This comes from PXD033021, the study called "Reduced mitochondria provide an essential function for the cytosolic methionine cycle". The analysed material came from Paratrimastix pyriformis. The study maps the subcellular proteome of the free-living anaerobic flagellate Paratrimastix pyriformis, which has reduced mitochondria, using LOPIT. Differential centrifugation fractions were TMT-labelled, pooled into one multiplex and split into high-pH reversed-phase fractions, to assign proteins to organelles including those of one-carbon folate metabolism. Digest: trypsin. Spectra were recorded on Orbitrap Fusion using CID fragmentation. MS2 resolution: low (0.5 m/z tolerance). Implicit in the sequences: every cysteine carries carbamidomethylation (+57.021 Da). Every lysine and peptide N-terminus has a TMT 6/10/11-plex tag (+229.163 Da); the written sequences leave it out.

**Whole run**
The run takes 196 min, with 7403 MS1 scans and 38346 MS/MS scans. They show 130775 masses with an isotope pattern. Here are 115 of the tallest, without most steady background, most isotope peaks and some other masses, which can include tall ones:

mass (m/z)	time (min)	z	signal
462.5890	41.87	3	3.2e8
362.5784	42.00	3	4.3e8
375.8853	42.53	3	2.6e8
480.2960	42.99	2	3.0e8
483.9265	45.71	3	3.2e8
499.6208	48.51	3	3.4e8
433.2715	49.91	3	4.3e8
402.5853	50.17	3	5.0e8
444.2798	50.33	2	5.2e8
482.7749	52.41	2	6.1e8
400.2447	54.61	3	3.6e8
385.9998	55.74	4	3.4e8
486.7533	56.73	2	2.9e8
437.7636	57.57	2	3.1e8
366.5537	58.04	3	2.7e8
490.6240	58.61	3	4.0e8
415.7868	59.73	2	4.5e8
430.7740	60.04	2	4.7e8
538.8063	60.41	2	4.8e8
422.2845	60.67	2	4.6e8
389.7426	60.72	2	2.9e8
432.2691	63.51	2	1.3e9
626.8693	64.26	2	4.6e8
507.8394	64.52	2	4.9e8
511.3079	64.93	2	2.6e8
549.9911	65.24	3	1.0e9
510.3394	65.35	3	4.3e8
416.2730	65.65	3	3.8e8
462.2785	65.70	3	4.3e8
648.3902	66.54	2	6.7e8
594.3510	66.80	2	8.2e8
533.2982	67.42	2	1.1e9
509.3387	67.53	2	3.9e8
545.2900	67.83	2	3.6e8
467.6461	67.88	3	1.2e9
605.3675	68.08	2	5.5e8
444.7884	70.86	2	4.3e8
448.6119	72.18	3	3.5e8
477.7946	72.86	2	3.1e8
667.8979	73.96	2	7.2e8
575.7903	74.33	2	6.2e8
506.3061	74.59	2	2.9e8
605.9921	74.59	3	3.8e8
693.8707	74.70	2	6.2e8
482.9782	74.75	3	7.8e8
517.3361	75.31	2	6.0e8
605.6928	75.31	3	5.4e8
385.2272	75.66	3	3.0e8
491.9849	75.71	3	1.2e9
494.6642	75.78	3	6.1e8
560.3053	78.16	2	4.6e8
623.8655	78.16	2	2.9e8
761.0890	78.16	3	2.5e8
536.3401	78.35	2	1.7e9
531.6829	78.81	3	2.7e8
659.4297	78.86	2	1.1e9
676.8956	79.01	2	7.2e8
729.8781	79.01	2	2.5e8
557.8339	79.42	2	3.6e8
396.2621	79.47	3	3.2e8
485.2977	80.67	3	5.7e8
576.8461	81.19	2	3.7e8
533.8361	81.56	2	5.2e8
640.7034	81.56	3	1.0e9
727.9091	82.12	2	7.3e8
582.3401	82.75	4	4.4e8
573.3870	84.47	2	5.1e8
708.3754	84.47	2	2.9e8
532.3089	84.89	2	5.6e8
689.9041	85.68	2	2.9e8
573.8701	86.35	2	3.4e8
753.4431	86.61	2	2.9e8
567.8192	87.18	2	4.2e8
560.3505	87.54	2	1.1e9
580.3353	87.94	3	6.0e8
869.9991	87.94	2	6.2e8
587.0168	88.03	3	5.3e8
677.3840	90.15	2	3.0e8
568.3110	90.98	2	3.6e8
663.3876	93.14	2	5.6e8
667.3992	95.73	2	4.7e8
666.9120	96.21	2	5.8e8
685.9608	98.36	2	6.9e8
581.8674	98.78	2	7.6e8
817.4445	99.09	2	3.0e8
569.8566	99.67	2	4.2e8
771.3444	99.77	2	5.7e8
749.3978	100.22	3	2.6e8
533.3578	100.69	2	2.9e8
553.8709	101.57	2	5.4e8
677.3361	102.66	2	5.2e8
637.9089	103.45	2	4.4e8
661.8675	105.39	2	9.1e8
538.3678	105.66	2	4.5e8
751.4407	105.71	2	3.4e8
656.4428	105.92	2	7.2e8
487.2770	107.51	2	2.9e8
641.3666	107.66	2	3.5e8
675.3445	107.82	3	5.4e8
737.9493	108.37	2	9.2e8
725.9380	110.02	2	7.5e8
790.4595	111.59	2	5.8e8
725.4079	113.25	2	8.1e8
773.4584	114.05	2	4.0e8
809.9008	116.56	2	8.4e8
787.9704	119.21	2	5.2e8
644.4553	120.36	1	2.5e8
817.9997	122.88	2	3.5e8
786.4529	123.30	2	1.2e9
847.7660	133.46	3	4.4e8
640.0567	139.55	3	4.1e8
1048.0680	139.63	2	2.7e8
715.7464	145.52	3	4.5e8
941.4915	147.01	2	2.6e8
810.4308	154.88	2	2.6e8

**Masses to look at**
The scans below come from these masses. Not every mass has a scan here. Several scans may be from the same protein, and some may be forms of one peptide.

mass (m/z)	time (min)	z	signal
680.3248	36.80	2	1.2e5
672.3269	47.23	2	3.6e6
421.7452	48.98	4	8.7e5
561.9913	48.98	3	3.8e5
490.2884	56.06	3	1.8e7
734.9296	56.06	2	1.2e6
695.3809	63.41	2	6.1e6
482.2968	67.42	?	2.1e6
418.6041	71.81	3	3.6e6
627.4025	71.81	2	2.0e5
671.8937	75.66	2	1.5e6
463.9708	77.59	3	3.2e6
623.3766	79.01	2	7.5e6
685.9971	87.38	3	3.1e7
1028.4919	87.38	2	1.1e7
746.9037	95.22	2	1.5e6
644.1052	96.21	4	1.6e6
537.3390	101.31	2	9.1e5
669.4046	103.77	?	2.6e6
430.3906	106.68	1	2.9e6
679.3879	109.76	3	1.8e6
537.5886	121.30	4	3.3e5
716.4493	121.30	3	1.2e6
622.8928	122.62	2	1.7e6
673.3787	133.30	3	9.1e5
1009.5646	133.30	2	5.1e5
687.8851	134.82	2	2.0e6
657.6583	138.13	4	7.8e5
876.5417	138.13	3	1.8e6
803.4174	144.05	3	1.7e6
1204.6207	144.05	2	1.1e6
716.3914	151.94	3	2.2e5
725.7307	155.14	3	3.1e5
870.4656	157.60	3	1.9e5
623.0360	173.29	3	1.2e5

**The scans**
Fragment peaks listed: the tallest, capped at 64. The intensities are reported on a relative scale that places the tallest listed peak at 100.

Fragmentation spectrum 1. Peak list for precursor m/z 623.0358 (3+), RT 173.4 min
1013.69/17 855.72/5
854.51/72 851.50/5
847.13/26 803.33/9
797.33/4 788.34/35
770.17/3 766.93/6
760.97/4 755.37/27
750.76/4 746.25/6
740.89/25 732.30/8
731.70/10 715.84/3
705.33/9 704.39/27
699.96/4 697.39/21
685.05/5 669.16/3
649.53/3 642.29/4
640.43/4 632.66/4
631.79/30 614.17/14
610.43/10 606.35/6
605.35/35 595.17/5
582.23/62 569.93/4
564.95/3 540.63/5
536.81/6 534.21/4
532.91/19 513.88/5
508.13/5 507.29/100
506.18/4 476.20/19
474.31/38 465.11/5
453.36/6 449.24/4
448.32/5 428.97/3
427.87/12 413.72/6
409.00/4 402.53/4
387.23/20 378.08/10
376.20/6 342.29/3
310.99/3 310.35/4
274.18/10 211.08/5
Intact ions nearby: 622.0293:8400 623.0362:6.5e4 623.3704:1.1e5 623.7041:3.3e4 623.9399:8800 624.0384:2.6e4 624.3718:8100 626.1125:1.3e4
Peak assignments:
y2	274.18
y3	387.23
b6^2	427.87
y4	474.31
b7^2	476.20
y9^2	507.29
b8^2	532.91
b9^2	582.23
y5	605.35
y5 iso1	606.35
y11^2	614.17
b10^2	631.79
b4	640.43
b11^2	697.39
y6	704.39
y6 iso1	705.33
b12^2	740.89
b5	755.37
b13-18^2	788.34
y7	803.33
b14^2	847.13
b6	854.51
y9	1013.69
Sequences that fit:
  LAPEDVPLVVMSLVR (confidence 99%)
Source protein: Charged multivesicular body protein 7 (PAPYR_11158, A0ABQ8U4D6)

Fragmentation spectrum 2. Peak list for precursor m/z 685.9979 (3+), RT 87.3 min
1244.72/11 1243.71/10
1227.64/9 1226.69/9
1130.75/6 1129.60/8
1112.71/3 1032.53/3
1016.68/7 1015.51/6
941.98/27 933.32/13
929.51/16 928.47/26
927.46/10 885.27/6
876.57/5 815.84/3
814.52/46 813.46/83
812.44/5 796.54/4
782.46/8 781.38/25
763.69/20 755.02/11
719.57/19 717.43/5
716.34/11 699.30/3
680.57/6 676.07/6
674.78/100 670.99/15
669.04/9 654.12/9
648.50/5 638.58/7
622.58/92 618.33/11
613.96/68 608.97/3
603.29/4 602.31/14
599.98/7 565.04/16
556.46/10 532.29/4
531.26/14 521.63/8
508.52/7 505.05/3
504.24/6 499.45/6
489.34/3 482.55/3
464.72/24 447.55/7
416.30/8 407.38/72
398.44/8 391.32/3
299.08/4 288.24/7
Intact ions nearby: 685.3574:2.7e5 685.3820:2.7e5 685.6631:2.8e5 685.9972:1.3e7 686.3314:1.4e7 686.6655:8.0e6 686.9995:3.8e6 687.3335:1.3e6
Peak assignments:
y2	288.24
y7^2	407.38
y3	416.30
y8^2 or b5^2	464.72
b2	489.34
y4	531.26
y4 iso1	532.29
b7-18^2 or y10-17^2	556.46
y10^2	565.04
y5	602.31
y5 iso1	603.29
b3	618.33
b8^2	622.58
b9^2	670.99
y6	716.34
y6 iso1	717.43
b11^2	763.69
b4	781.38
b4 iso1	782.46
y7	813.46
y7 iso1	814.52
y8	927.46
b5	928.47
b5 iso1	929.51
b6	1015.51
b7	1129.60
b7 iso1	1130.75
b8	1243.71
Sequences that fit:
  QMEYFSNNPNADQIR (confidence 99%)
Source protein: Vesicle-associated membrane protein 7B (PAPYR_5991, A0ABQ8UK34)

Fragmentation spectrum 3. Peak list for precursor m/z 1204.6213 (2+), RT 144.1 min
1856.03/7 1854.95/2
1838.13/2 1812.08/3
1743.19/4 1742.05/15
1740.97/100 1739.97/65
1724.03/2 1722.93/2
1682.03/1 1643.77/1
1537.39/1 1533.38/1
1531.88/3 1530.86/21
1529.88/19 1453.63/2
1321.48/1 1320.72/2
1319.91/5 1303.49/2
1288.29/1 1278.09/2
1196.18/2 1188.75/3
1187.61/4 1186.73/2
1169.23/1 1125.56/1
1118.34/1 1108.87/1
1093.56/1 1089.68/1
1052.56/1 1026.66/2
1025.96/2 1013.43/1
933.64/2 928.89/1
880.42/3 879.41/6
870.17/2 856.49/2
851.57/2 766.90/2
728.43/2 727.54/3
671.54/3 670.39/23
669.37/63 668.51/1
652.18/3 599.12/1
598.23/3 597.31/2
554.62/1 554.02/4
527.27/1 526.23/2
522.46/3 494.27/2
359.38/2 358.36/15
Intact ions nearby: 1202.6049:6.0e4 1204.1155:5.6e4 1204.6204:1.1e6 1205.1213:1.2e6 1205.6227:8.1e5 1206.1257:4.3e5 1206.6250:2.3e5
Peak assignments:
b1	358.36
b1 iso1	359.38
y4	598.23
y4 iso1	599.12
b4	669.37
b4 iso1	670.39
y5	727.54
y5 iso1	728.43
a6	851.57
b6	879.41
b6 iso1	880.42
y10	1319.91
y10 iso1	1320.72
y12	1529.88
y12 iso1	1530.86
y14-17	1722.93
y14-17 iso1	1724.03
y14	1739.97
y15	1854.95
Sequences that fit:
  QPVDPLPLDANYEEFYLR (confidence 99%)
Source protein: Uncharacterized protein (PAPYR_6354, A0ABQ8UFN8)

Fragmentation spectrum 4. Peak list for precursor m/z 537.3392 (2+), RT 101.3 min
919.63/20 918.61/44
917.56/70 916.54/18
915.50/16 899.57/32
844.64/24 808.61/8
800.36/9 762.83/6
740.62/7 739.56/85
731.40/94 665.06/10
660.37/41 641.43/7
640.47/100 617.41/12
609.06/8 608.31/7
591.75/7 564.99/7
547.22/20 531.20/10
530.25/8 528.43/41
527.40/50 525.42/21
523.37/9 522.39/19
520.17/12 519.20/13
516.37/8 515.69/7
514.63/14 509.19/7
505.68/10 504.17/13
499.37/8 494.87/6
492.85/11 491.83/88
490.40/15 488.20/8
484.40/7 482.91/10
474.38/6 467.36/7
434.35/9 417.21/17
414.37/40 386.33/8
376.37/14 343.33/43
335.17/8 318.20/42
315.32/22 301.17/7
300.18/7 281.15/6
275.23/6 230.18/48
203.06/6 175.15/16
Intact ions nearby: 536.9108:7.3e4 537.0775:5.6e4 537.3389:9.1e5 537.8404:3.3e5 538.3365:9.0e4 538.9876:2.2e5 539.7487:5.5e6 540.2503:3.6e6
Peak assignments:
y1	175.15
a1	315.32
y2	335.17
b1	343.33
a2	386.33
b2	414.37
y3-17	417.21
y3	434.35
a3	499.37
b3	527.40
y4-17	530.25
y4	547.22
b4	640.47
b4 iso1	641.43
y5	660.37
y6	731.40
b5	739.56
b5 iso1	740.62
b6	899.57
Sequences that fit:
  LAILVCR (confidence 99%)
Source protein: O-ureido-D-serine cyclo-ligase (PAPYR_1461, A0ABQ8URQ4)

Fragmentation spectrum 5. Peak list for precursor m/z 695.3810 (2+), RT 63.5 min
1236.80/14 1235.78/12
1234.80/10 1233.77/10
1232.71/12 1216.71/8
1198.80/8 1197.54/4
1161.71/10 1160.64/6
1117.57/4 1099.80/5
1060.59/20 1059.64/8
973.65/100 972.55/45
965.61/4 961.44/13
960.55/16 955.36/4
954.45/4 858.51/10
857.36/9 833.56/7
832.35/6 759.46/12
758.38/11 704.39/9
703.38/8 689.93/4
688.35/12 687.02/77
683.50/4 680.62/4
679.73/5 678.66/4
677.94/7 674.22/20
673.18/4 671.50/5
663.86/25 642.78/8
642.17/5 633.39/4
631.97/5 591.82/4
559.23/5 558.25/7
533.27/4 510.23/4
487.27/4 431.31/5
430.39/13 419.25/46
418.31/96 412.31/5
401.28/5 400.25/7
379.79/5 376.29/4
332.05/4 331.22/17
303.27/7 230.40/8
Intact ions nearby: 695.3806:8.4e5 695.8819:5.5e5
Peak assignments:
a1	303.27
b1	331.22
y4-18	400.25
b2-18	412.31
y4	418.31
b2	430.39
b2 iso1	431.31
b3	487.27
y5	533.27
b4	558.25
y7	703.38
b6	758.38
y8	832.35
b7	857.36
b8-18	954.45
y10	960.55
b8	972.55
y11	1059.64
b11-18	1197.54
Sequences that fit:
  TVGAEAVDGSVR (confidence 99%)
Source protein: Krr family protein (PAPYR_2613, A0ABQ8UUD5)

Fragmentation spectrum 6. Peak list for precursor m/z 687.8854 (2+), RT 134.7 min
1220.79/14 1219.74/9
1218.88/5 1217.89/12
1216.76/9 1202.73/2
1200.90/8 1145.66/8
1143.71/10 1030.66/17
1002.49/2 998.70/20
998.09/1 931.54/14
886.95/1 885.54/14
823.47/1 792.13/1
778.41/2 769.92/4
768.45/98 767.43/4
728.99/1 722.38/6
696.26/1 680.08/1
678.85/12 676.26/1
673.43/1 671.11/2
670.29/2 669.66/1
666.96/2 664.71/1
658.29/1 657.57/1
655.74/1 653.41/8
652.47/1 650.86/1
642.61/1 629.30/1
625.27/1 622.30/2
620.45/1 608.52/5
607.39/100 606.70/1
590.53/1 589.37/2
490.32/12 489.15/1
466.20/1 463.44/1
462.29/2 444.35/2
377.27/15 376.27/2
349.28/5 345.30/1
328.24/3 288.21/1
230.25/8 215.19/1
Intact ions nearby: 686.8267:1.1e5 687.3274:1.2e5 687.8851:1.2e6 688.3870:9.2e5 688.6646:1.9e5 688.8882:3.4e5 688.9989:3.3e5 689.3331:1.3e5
Peak assignments:
y3-17	328.24
a1	349.28
b1	377.27
y4	444.35
a2	462.29
b2	490.32
y5-18	589.37
y5	607.39
y5 iso1	608.52
b3	653.41
precursor-18^2	678.85
y6	722.38
b4	768.45
y7	885.54
b5	931.54
y8	998.70
b6	1030.66
b7	1143.71
Sequences that fit:
  FLYDYVLGR (confidence 99%)
Source protein: Krr family protein (PAPYR_2613, A0ABQ8UUD5)

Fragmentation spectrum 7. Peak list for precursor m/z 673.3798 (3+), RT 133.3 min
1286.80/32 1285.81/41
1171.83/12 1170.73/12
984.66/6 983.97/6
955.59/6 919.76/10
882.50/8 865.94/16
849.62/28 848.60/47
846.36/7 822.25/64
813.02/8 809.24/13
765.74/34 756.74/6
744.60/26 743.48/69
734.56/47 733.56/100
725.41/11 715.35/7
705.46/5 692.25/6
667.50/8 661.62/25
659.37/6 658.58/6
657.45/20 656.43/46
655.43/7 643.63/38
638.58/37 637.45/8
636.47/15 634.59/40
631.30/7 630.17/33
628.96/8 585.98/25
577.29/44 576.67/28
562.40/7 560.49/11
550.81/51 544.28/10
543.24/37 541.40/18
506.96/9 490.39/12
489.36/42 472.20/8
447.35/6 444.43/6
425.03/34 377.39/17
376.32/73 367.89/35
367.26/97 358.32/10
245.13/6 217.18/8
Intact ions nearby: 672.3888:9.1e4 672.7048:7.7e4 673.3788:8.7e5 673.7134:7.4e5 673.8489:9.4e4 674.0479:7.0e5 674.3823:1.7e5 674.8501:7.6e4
Peak assignments:
y2^2	245.13
y1-18	358.32
y4^2	367.26
y1	376.32
y1 iso1	377.39
y5^2	425.03
a2	444.43
b2	472.20
y2	489.36
y2 iso1	490.39
b8^2	506.96
b9-18^2	541.40
b3	543.24
b3 iso1	544.28
b10^2	585.98
b11-18^2	634.59
y3	636.47
y3 iso1	637.45
y10^2	638.58
b11^2	643.63
b4	656.43
b4 iso1	657.45
precursor-18^3	667.50
b5-18	725.41
y4	733.56
y4 iso1	734.56
b5	743.48
b5 iso1	744.60
b13^2	765.74
b14-18^2	813.02
b14^2	822.25
y5	848.60
y5 iso1	849.62
y6	919.76
b7	955.59
b10	1170.73
b11	1285.81
b11 iso1	1286.80
Sequences that fit:
  LEALSPDGSADPFLK (confidence 99%)
Source protein: Phosphatidylinositol-3 (PAPYR_5526, A0ABQ8UHN8)

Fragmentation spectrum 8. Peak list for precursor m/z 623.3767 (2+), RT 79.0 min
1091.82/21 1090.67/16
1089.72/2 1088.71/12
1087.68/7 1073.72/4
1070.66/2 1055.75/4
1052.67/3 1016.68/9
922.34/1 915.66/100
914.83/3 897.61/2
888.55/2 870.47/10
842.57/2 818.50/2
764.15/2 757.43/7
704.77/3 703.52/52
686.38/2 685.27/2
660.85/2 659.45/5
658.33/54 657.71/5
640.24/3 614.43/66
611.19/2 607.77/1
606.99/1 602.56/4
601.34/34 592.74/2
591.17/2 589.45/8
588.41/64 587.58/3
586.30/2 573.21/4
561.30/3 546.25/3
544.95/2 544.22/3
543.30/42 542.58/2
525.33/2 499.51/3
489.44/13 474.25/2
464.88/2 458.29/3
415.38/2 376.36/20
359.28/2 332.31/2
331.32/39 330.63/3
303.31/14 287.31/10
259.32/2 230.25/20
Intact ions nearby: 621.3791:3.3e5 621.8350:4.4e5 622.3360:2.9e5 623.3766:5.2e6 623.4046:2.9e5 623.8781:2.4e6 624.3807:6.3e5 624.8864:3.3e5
Peak assignments:
a1	303.31
b1	331.32
y1-17	359.28
y1	376.36
y6^2	458.29
y2	489.44
b3-18	525.33
b3	543.30
b3 iso1	544.22
y3	588.41
y3 iso1	589.45
precursor-18^2	614.43
b4	658.33
b4 iso1	659.45
y4-17	686.38
y4	703.52
b5	757.43
y5	818.50
b6	870.47
y6-18	897.61
y6	915.66
Sequences that fit:
  TPDDVLK (confidence 99%)
Source protein: Krr family protein (PAPYR_2613, A0ABQ8UUD5)

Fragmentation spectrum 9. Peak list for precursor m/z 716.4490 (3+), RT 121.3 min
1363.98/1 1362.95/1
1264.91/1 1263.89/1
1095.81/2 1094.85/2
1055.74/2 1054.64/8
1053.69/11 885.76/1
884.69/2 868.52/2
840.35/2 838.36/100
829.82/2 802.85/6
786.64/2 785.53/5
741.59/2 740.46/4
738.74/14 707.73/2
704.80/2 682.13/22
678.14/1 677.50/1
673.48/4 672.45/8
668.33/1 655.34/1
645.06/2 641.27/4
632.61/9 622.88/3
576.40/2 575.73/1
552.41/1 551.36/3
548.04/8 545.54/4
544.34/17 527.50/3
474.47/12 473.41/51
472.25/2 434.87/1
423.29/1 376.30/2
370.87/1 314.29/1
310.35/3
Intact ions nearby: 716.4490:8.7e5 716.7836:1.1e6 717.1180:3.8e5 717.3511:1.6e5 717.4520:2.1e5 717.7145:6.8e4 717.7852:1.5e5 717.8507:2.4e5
Peak assignments:
y1	376.30
y2	473.41
y2 iso1	474.47
y3	544.34
y3 iso1	545.54
y8^2	548.04
b10^2	632.61
y4	672.45
y4 iso1	673.48
b11^2	682.13
b12^2	738.74
b5	740.46
b5 iso1	741.59
y5	785.53
y5 iso1	786.64
b14^2	838.36
y6	884.69
y6 iso1	885.76
b8	1053.69
b8 iso1	1054.64
y8	1094.85
Sequences that fit:
  IAQVVQGQPIVLQAPK (confidence 99%)
Source protein: Uncharacterized protein (PAPYR_6354, A0ABQ8UFN8)

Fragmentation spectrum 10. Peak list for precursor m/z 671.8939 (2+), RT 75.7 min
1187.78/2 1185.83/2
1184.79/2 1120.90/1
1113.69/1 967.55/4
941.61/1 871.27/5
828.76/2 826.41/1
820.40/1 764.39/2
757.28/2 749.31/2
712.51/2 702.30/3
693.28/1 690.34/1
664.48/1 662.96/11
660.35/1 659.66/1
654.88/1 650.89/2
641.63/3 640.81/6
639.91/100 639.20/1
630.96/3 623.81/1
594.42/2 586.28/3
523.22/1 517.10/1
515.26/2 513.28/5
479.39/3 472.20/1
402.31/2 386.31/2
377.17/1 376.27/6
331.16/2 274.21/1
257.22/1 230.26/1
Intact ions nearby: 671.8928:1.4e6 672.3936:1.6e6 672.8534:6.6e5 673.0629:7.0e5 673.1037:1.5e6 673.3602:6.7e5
Peak assignments:
y1	376.27
y1 iso1	377.17
b3	515.26
b4	586.28
precursor-18^2	662.96
y4	757.28
b7	967.55
Sequences that fit:
  TALAYAM[Oxidation]K (confidence 99%)
Source protein: Vesicle-associated membrane protein 7B (PAPYR_5991, A0ABQ8UK34)

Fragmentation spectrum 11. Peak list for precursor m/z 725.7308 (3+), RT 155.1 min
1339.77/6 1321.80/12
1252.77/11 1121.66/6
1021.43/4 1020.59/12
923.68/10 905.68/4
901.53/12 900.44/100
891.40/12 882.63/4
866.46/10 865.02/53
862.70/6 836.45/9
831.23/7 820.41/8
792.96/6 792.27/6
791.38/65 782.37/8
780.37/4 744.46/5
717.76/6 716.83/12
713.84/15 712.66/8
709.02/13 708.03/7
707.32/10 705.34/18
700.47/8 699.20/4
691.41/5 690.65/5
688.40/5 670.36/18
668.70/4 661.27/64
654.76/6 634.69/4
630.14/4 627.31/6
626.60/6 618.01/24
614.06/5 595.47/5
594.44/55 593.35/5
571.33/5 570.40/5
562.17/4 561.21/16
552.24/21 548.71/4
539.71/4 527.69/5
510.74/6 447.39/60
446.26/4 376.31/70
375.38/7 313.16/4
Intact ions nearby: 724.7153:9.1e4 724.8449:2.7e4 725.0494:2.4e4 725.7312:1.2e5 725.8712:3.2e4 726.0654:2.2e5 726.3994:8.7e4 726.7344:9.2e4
Peak assignments:
y1	376.31
y2	447.39
b9-18^2	552.24
b9^2	561.21
y3	594.44
y3 iso1	595.47
b10-18^2	618.01
b11-18^2	661.27
b11^2	670.36
y4-18	705.34
b5	707.32
b13^2	791.38
b6	820.41
y5	836.45
b14^2	865.02
b7 or b15-18^2	891.40
b15^2	900.44
y6	923.68
b8	1020.59
b8 iso1	1021.43
b9	1121.66
b10	1252.77
b11-18	1321.80
b11	1339.77
Sequences that fit:
  SLGGYIAETMSLEFAK (confidence 99%)
Source protein: Uncharacterized protein (PAPYR_6354, A0ABQ8UFN8)

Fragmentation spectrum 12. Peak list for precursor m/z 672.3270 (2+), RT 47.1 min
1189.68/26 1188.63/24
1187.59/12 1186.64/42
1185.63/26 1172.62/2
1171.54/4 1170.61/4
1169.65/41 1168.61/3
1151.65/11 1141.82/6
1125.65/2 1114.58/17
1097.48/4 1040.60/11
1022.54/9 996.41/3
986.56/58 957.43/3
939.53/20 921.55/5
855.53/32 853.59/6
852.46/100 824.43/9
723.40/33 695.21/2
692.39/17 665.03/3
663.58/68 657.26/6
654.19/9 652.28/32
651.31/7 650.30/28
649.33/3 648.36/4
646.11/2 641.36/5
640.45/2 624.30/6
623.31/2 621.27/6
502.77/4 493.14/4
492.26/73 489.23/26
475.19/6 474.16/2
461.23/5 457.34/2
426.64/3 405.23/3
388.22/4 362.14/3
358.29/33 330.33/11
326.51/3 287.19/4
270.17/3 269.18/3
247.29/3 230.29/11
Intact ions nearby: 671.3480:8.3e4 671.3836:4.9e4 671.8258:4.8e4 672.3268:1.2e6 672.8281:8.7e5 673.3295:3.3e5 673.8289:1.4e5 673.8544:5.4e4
Peak assignments:
y2-17	287.19
a1	330.33
b1	358.29
y3-17	388.22
y3	405.23
y4-17	475.19
b2	489.23
y4	492.26
y4 iso1	493.14
y5	621.27
a3	624.30
b3	652.28
precursor-18^2	663.58
y6	692.39
b4	723.40
a5	824.43
b5	852.46
b5 iso1	853.59
y7	855.53
b6-18	921.55
b6	939.53
y8	986.56
b7-18	1022.54
b7	1040.60
b8-18	1151.65
b8	1169.65
b8 iso1	1170.61
Sequences that fit:
  QMYAESTER (confidence 99%)
Source protein: Uncharacterized protein (PAPYR_8745, A0ABQ8UCP0)

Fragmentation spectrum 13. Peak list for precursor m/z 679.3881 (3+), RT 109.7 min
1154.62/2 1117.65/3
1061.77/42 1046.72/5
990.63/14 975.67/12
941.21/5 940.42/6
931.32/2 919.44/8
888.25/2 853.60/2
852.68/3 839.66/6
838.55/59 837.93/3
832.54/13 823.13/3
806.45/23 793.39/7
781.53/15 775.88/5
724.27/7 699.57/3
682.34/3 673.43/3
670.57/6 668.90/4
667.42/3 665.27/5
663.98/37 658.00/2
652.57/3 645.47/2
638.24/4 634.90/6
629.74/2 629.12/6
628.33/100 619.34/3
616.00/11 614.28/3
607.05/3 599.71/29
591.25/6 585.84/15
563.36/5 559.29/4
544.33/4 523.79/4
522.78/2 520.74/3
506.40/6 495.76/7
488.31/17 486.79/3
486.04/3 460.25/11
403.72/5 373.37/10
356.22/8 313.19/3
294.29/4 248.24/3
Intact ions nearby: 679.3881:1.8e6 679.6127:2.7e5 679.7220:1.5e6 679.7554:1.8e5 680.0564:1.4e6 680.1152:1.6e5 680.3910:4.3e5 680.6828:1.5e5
Peak assignments:
y3-17	356.22
y3	373.37
b6^2	460.25
y9^2	488.31
b3	563.36
b9^2	599.71
y12^2	616.00
b10^2	628.33
y7	781.53
b5	806.45
b14^2	832.54
y8	838.55
y8 iso1	839.66
y9	975.67
b7	990.63
y10	1046.72
b8	1061.77
y11	1117.65
Sequences that fit:
  GYINELAAHGVPVIPTR (confidence 99%)
Source protein: O-ureido-D-serine cyclo-ligase (PAPYR_1461, A0ABQ8URQ4)

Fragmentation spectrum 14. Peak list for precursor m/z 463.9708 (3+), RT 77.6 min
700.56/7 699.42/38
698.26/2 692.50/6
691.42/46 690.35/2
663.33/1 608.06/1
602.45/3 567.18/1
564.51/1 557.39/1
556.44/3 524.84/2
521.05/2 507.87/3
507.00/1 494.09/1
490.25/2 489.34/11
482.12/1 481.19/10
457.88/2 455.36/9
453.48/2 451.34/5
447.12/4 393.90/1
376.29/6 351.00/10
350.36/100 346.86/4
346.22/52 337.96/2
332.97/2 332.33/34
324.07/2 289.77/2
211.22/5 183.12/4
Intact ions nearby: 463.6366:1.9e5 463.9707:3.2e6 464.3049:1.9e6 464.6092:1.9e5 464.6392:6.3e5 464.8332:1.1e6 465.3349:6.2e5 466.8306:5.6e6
Peak assignments:
b3^2	289.77
b4^2	346.22
y4^2	350.36
y1	376.29
b6^2	451.34
y6^2	455.36
b2	481.19
b2 iso1	482.12
y2	489.34
y2 iso1	490.25
b7^2	507.87
y3	602.45
b4	691.42
b4 iso1	692.50
y4	699.42
y4 iso1	700.56
Sequences that fit:
  NHPLPLLK (confidence 99%)
Source protein: Uncharacterized protein (PAPYR_6354, A0ABQ8UFN8)

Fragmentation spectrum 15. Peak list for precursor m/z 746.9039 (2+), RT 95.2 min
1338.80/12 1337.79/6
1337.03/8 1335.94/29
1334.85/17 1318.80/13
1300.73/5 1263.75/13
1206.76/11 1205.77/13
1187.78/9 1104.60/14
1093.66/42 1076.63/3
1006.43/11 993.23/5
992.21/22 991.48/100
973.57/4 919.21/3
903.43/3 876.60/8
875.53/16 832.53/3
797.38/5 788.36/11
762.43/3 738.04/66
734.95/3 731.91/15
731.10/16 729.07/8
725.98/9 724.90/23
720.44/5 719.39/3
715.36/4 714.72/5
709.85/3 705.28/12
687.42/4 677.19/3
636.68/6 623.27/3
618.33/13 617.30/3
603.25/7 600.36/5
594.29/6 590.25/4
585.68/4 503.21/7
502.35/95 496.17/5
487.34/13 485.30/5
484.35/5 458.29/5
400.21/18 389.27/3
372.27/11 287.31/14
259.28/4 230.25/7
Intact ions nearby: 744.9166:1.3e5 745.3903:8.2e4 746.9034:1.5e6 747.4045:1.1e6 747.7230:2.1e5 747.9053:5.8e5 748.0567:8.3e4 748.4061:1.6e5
Peak assignments:
a1	259.28
b1	287.31
a2 or y3-17	372.27
y3	389.27
b2	400.21
y4-18	484.35
y4-17	485.30
b3	487.34
y4	502.35
y4 iso1	503.21
a4	590.25
y5	617.30
b4	618.33
b5-18	687.42
b5	705.28
precursor-18^2	738.04
b6	762.43
y7	788.36
y8	875.53
b8-18	973.57
b8	991.48
y9	1006.43
y10	1093.66
b9	1104.60
b10-18	1187.78
b10	1205.77
b11-18	1300.73
b11	1318.80
Sequences that fit:
  GISMSGNDLTLR (confidence 99%)
Source protein: Uncharacterized protein (PAPYR_7014, A0ABQ8UGJ3)

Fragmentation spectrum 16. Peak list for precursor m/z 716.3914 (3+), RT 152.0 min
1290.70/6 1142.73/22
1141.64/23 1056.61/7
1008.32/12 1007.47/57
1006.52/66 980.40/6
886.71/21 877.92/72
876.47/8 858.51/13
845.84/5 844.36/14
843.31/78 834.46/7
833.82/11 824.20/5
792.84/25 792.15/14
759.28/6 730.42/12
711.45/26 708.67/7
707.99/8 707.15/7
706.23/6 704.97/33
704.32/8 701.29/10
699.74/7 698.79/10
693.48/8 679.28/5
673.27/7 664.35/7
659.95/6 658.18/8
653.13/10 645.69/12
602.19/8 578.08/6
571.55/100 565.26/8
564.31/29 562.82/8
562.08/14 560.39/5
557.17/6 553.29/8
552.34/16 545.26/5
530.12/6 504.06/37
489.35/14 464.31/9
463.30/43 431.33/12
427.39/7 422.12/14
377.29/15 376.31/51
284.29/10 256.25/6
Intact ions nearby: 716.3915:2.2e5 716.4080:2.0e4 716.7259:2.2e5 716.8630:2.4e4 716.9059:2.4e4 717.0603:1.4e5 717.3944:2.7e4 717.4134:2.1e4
Peak assignments:
y1	376.31
y1 iso1	377.29
b7^2	422.12
b3	431.33
y2	463.30
y2 iso1	464.31
b8^2	504.06
b9^2	552.34
y3	564.31
y3 iso1	565.26
y7^2	571.55
b10^2	645.69
y8^2	653.13
y4-18	693.48
y4	711.45
b6	730.42
b12^2	792.84
b13^2	843.31
y5	858.51
b14^2	886.71
b8	1006.52
y7	1141.64
Sequences that fit:
  SGGVAELYPWFFTSK (confidence 99%)
Source protein: 1 carbohydrate esterase (PAPYR_5115, A0ABQ8UIK9)

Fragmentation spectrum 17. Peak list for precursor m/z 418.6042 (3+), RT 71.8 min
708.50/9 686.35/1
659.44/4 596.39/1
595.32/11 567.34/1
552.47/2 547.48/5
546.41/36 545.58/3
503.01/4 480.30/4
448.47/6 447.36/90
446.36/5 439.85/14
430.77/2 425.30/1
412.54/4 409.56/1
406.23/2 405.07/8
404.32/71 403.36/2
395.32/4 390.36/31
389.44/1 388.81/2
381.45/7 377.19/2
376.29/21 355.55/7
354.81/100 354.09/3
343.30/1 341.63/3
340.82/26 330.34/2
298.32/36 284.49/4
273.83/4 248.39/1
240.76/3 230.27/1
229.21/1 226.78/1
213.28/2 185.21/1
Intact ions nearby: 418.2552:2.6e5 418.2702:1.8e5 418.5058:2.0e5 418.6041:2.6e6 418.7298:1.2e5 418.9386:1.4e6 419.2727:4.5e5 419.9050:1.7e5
Peak assignments:
b2^2	240.76
y3^2	273.83
b3^2	298.32
b4^2	354.81
y1	376.29
y1 iso1	377.19
b5-18^2	395.32
b5^2	404.32
b6-18^2	430.77
b6^2	439.85
y2	447.36
y2 iso1	448.47
b2	480.30
y3	546.41
y3 iso1	547.48
b3	595.32
b3 iso1	596.39
y4	659.44
b4	708.50
Sequences that fit:
  IHDLVAK (confidence 90%)
  IHDIVAK (confidence 5%)
Source protein: Krr family protein (PAPYR_2613, A0ABQ8UUD5)

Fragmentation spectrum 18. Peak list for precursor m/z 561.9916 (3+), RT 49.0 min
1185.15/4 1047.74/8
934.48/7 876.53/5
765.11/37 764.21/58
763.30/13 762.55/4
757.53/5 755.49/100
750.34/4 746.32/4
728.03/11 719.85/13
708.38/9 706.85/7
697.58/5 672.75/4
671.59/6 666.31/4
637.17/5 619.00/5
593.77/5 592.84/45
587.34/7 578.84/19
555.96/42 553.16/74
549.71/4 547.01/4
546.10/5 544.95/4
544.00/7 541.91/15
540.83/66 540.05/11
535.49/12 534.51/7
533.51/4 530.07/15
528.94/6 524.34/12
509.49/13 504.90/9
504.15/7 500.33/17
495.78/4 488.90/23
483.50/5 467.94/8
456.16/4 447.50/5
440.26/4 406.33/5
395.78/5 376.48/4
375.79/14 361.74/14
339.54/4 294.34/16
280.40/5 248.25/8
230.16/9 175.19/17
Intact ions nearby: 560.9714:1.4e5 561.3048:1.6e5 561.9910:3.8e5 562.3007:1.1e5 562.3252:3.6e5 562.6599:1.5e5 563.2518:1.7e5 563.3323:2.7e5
Peak assignments:
y1	175.19
b1^2	294.34
b2^2	375.79
y8^2	467.94
b4^2	488.90
y4	500.33
b5^2	524.34
precursor-18^3	555.96
b1	587.34
b6^2	592.84
y6	708.38
b2	750.34
b9^2	755.49
y8	934.48
b5	1047.74
Sequences that fit:
  KYPEAHPLDR (confidence 99%)
Source protein: O-ureido-D-serine cyclo-ligase (PAPYR_1461, A0ABQ8URQ4)

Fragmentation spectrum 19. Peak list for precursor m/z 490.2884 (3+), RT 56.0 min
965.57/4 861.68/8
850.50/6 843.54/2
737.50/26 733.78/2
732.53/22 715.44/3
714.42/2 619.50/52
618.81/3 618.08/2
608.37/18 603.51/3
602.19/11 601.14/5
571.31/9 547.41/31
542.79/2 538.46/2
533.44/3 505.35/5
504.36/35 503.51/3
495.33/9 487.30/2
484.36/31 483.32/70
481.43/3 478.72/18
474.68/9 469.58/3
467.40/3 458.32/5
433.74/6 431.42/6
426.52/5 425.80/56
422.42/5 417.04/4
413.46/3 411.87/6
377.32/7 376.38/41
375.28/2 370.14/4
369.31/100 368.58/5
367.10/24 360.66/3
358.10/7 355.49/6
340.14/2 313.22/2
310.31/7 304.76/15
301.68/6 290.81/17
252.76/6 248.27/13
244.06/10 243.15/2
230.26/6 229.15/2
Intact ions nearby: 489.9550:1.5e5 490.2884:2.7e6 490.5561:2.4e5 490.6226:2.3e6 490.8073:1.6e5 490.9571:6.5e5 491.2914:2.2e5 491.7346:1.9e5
Peak assignments:
b2^2	248.27
y2^2	252.76
b3^2	304.76
y3^2	310.31
y4^2	367.10
b4^2	369.31
y1	376.38
y1 iso1	377.32
b5^2	425.80
y5^2	431.42
a2	467.40
b6-18^2 or b6-17^2	474.68
b6^2	483.32
b2	495.33
y2	504.36
y2 iso1	505.35
b7^2	547.41
b3	608.37
y3	619.50
y4	732.53
b4	737.50
y5-18	843.54
b5	850.50
y5	861.68
b6	965.57
Sequences that fit:
  HQIELDQK (confidence 99%)
Source protein: Uncharacterized protein (PAPYR_8745, A0ABQ8UCP0)

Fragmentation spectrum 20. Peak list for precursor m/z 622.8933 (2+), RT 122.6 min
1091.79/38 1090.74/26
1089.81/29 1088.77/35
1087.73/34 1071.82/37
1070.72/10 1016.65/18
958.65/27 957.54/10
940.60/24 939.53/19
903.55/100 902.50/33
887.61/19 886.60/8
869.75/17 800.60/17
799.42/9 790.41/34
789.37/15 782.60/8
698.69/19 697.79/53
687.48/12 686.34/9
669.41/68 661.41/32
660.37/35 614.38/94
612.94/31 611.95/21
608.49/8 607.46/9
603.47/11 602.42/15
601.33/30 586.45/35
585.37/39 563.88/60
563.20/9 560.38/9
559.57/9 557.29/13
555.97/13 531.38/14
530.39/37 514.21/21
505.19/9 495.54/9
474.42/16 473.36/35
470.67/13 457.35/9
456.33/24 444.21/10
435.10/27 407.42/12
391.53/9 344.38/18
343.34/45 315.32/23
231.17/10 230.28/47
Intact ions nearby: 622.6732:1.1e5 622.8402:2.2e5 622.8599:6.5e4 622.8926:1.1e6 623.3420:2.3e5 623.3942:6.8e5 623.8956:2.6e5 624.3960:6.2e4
Peak assignments:
a1	315.32
b1	343.34
b2	456.33
b2 iso1	457.35
a3	557.29
y5	559.57
b3	585.37
y6	660.37
b4	686.34
y7	789.37
b5	799.42
b6	886.60
y8	902.50
b7-18	939.53
b7	957.54
b8	1070.72
Sequences that fit:
  ILETLSAIR (confidence 99%)
Source protein: Krr family protein (PAPYR_2613, A0ABQ8UUD5)

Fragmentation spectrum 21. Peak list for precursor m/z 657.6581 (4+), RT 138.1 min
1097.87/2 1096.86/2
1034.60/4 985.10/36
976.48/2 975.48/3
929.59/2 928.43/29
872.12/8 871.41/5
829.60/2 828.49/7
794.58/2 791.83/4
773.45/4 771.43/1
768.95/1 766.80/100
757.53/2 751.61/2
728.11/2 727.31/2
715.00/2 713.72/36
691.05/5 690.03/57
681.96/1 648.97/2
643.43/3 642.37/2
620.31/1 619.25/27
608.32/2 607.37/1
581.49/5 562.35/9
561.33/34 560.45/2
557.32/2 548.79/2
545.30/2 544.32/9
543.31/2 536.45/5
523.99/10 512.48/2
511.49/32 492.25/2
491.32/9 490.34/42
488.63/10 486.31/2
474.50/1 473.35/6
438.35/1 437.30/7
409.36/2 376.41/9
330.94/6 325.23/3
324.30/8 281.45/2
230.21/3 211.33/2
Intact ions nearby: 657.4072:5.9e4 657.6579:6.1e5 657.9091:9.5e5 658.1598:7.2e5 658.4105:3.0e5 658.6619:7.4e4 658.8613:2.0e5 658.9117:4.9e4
Peak assignments:
y4^2	330.94
y1	376.41
y2-17	473.35
y2-17 iso1	474.50
b7^2	488.63
y2	490.34
y2 iso1	491.32
b8^2	523.99
y3-18	543.31
y3-17	544.32
y3-17 iso1	545.30
a3	557.32
y3	561.33
y3 iso1	562.35
b10^2	766.80
y5	773.45
y10^2	791.83
b6	828.49
b6 iso1	829.60
b13^2	928.43
b7	975.48
b7 iso1	976.48
b14^2	985.10
y8	1096.86
y8 iso1	1097.87
Sequences that fit:
  LLEDAGFAQKPILIVANK (confidence 99%)
Source protein: Arf/Sar family (PAPYR_5737, A0ABQ8UMG8)

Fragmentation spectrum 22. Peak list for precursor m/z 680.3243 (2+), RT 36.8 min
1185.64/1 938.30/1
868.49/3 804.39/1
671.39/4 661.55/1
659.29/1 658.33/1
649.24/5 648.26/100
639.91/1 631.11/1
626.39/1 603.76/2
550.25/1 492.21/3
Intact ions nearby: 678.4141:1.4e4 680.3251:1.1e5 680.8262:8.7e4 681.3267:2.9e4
Compared with scan 12, this peptide measures about 15.99 Da heavier. Recurring here: that scan's y4. Moved by the same mass: that scan's b5 to 868.49, b8 to 1185.64.
Peak assignments:
y4	492.21
precursor-18^2	671.39
b5	868.49
b8	1185.64
Sequences that fit:
  QM[Oxidation]YAESTER (confidence 90%)
Source protein: Uncharacterized protein (PAPYR_8745, A0ABQ8UCP0)

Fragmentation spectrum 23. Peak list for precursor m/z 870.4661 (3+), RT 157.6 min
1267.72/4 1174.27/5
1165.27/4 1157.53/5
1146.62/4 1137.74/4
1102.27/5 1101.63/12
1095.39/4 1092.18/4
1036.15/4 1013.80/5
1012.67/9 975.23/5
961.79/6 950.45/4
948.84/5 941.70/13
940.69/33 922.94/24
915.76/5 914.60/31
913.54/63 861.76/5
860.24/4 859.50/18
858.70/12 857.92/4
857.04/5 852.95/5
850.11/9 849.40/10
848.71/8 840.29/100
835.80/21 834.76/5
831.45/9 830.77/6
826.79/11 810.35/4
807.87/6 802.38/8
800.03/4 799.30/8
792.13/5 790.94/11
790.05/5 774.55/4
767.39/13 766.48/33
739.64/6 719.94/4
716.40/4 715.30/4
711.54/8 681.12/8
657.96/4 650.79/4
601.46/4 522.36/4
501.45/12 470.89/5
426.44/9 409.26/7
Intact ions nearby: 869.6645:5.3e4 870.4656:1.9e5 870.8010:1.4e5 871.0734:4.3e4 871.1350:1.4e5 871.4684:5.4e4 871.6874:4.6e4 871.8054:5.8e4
Peak assignments:
y3	409.26
b3	501.45
y4	522.36
b5	711.54
y6	766.48
y6 iso1	767.39
y15^2	835.80
b16-18^2	840.29
b16^2	849.40
y7	913.54
y7 iso1	914.60
b17^2	922.94
b8	940.69
b8 iso1	941.70
y8	1012.67
y8 iso1	1013.80
b20-18^2	1092.18
Sequences that fit:
  ASLPLSAAPTEGDGTVFPFLYAR (confidence 90%)
Source protein: O-ureido-D-serine cyclo-ligase (PAPYR_1461, A0ABQ8URQ4)

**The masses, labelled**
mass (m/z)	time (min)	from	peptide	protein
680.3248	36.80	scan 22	QM[Oxidation]YAESTER	Uncharacterized protein (A0ABQ8UCP0)
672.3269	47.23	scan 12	QMYAESTER	Uncharacterized protein (A0ABQ8UCP0)
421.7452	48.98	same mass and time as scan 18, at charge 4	KYPEAHPLDR	O-ureido-D-serine cyclo-ligase (A0ABQ8URQ4)
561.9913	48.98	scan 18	KYPEAHPLDR	O-ureido-D-serine cyclo-ligase (A0ABQ8URQ4)
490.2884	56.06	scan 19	HQIELDQK	Uncharacterized protein (A0ABQ8UCP0)
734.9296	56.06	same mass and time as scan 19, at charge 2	HQIELDQK	Uncharacterized protein (A0ABQ8UCP0)
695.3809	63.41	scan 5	TVGAEAVDGSVR	Krr family protein (A0ABQ8UUD5)
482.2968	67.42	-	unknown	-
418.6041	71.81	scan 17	IHDLVAK	Krr family protein (A0ABQ8UUD5)
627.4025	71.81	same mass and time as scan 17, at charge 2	IHDLVAK	Krr family protein (A0ABQ8UUD5)
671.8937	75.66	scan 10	TALAYAM[Oxidation]K	Vesicle-associated membrane protein 7B (A0ABQ8UK34)
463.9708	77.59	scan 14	NHPLPLLK	Uncharacterized protein (A0ABQ8UFN8)
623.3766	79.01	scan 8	TPDDVLK	Krr family protein (A0ABQ8UUD5)
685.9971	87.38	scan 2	QMEYFSNNPNADQIR	Vesicle-associated membrane protein 7B (A0ABQ8UK34)
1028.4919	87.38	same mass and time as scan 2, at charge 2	QMEYFSNNPNADQIR	Vesicle-associated membrane protein 7B (A0ABQ8UK34)
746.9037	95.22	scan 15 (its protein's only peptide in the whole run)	GISMSGNDLTLR	Uncharacterized protein (A0ABQ8UGJ3) (rests on one peptide)
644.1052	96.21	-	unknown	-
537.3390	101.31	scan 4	LAILVCR	O-ureido-D-serine cyclo-ligase (A0ABQ8URQ4)
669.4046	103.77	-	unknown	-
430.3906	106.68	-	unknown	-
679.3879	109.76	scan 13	GYINELAAHGVPVIPTR	O-ureido-D-serine cyclo-ligase (A0ABQ8URQ4)
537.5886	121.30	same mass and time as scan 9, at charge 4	IAQVVQGQPIVLQAPK	Uncharacterized protein (A0ABQ8UFN8)
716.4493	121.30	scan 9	IAQVVQGQPIVLQAPK	Uncharacterized protein (A0ABQ8UFN8)
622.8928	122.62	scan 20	ILETLSAIR	Krr family protein (A0ABQ8UUD5)
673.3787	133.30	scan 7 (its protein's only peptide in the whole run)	LEALSPDGSADPFLK	Phosphatidylinositol-3 (A0ABQ8UHN8) (rests on one peptide)
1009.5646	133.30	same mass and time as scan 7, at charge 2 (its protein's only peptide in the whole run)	LEALSPDGSADPFLK	Phosphatidylinositol-3 (A0ABQ8UHN8) (rests on one peptide)
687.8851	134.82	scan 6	FLYDYVLGR	Krr family protein (A0ABQ8UUD5)
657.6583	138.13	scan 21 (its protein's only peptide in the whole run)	LLEDAGFAQKPILIVANK	Arf/Sar family (A0ABQ8UMG8) (rests on one peptide)
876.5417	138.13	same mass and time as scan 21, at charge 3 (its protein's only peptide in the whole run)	LLEDAGFAQKPILIVANK	Arf/Sar family (A0ABQ8UMG8) (rests on one peptide)
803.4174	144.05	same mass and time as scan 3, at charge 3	QPVDPLPLDANYEEFYLR	Uncharacterized protein (A0ABQ8UFN8)
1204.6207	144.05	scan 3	QPVDPLPLDANYEEFYLR	Uncharacterized protein (A0ABQ8UFN8)
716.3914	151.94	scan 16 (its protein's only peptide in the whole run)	SGGVAELYPWFFTSK	1 carbohydrate esterase (A0ABQ8UIK9) (rests on one peptide)
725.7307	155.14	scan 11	SLGGYIAETMSLEFAK	Uncharacterized protein (A0ABQ8UFN8)
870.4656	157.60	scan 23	ASLPLSAAPTEGDGTVFPFLYAR	O-ureido-D-serine cyclo-ligase (A0ABQ8URQ4)
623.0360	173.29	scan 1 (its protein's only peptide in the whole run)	LAPEDVPLVVMSLVR	Charged multivesicular body protein 7 (A0ABQ8U4D6) (rests on one peptide)

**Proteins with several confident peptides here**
- Scans 2 and 10: 2 peptides of Vesicle-associated membrane protein 7B (PAPYR_5991, A0ABQ8UK34). These scans cover residues 96-103 and 112-126 of its 219 residues.
- Scans 3, 9, 11 and 14: 4 peptides of Uncharacterized protein (PAPYR_6354, A0ABQ8UFN8). These scans cover residues 57-64, 80-95, 114-131 and 266-281 of its 345 residues.
- Scans 4, 13, 18 and 23: 4 peptides of O-ureido-D-serine cyclo-ligase (PAPYR_1461, A0ABQ8URQ4). These scans cover residues 4-20, 95-111 and 277-299 of its 358 residues.
- Scans 5, 6, 8, 17 and 20: 5 peptides of Krr family protein (PAPYR_2613, A0ABQ8UUD5). These scans cover residues 65-73, 295-303, 389-400, 510-516 and 618-624 of its 710 residues.
- Scans 12, 19 and 22: 2 peptides of Uncharacterized protein (PAPYR_8745, A0ABQ8UCP0). These scans cover residues 55-63 and 130-137 of its 596 residues.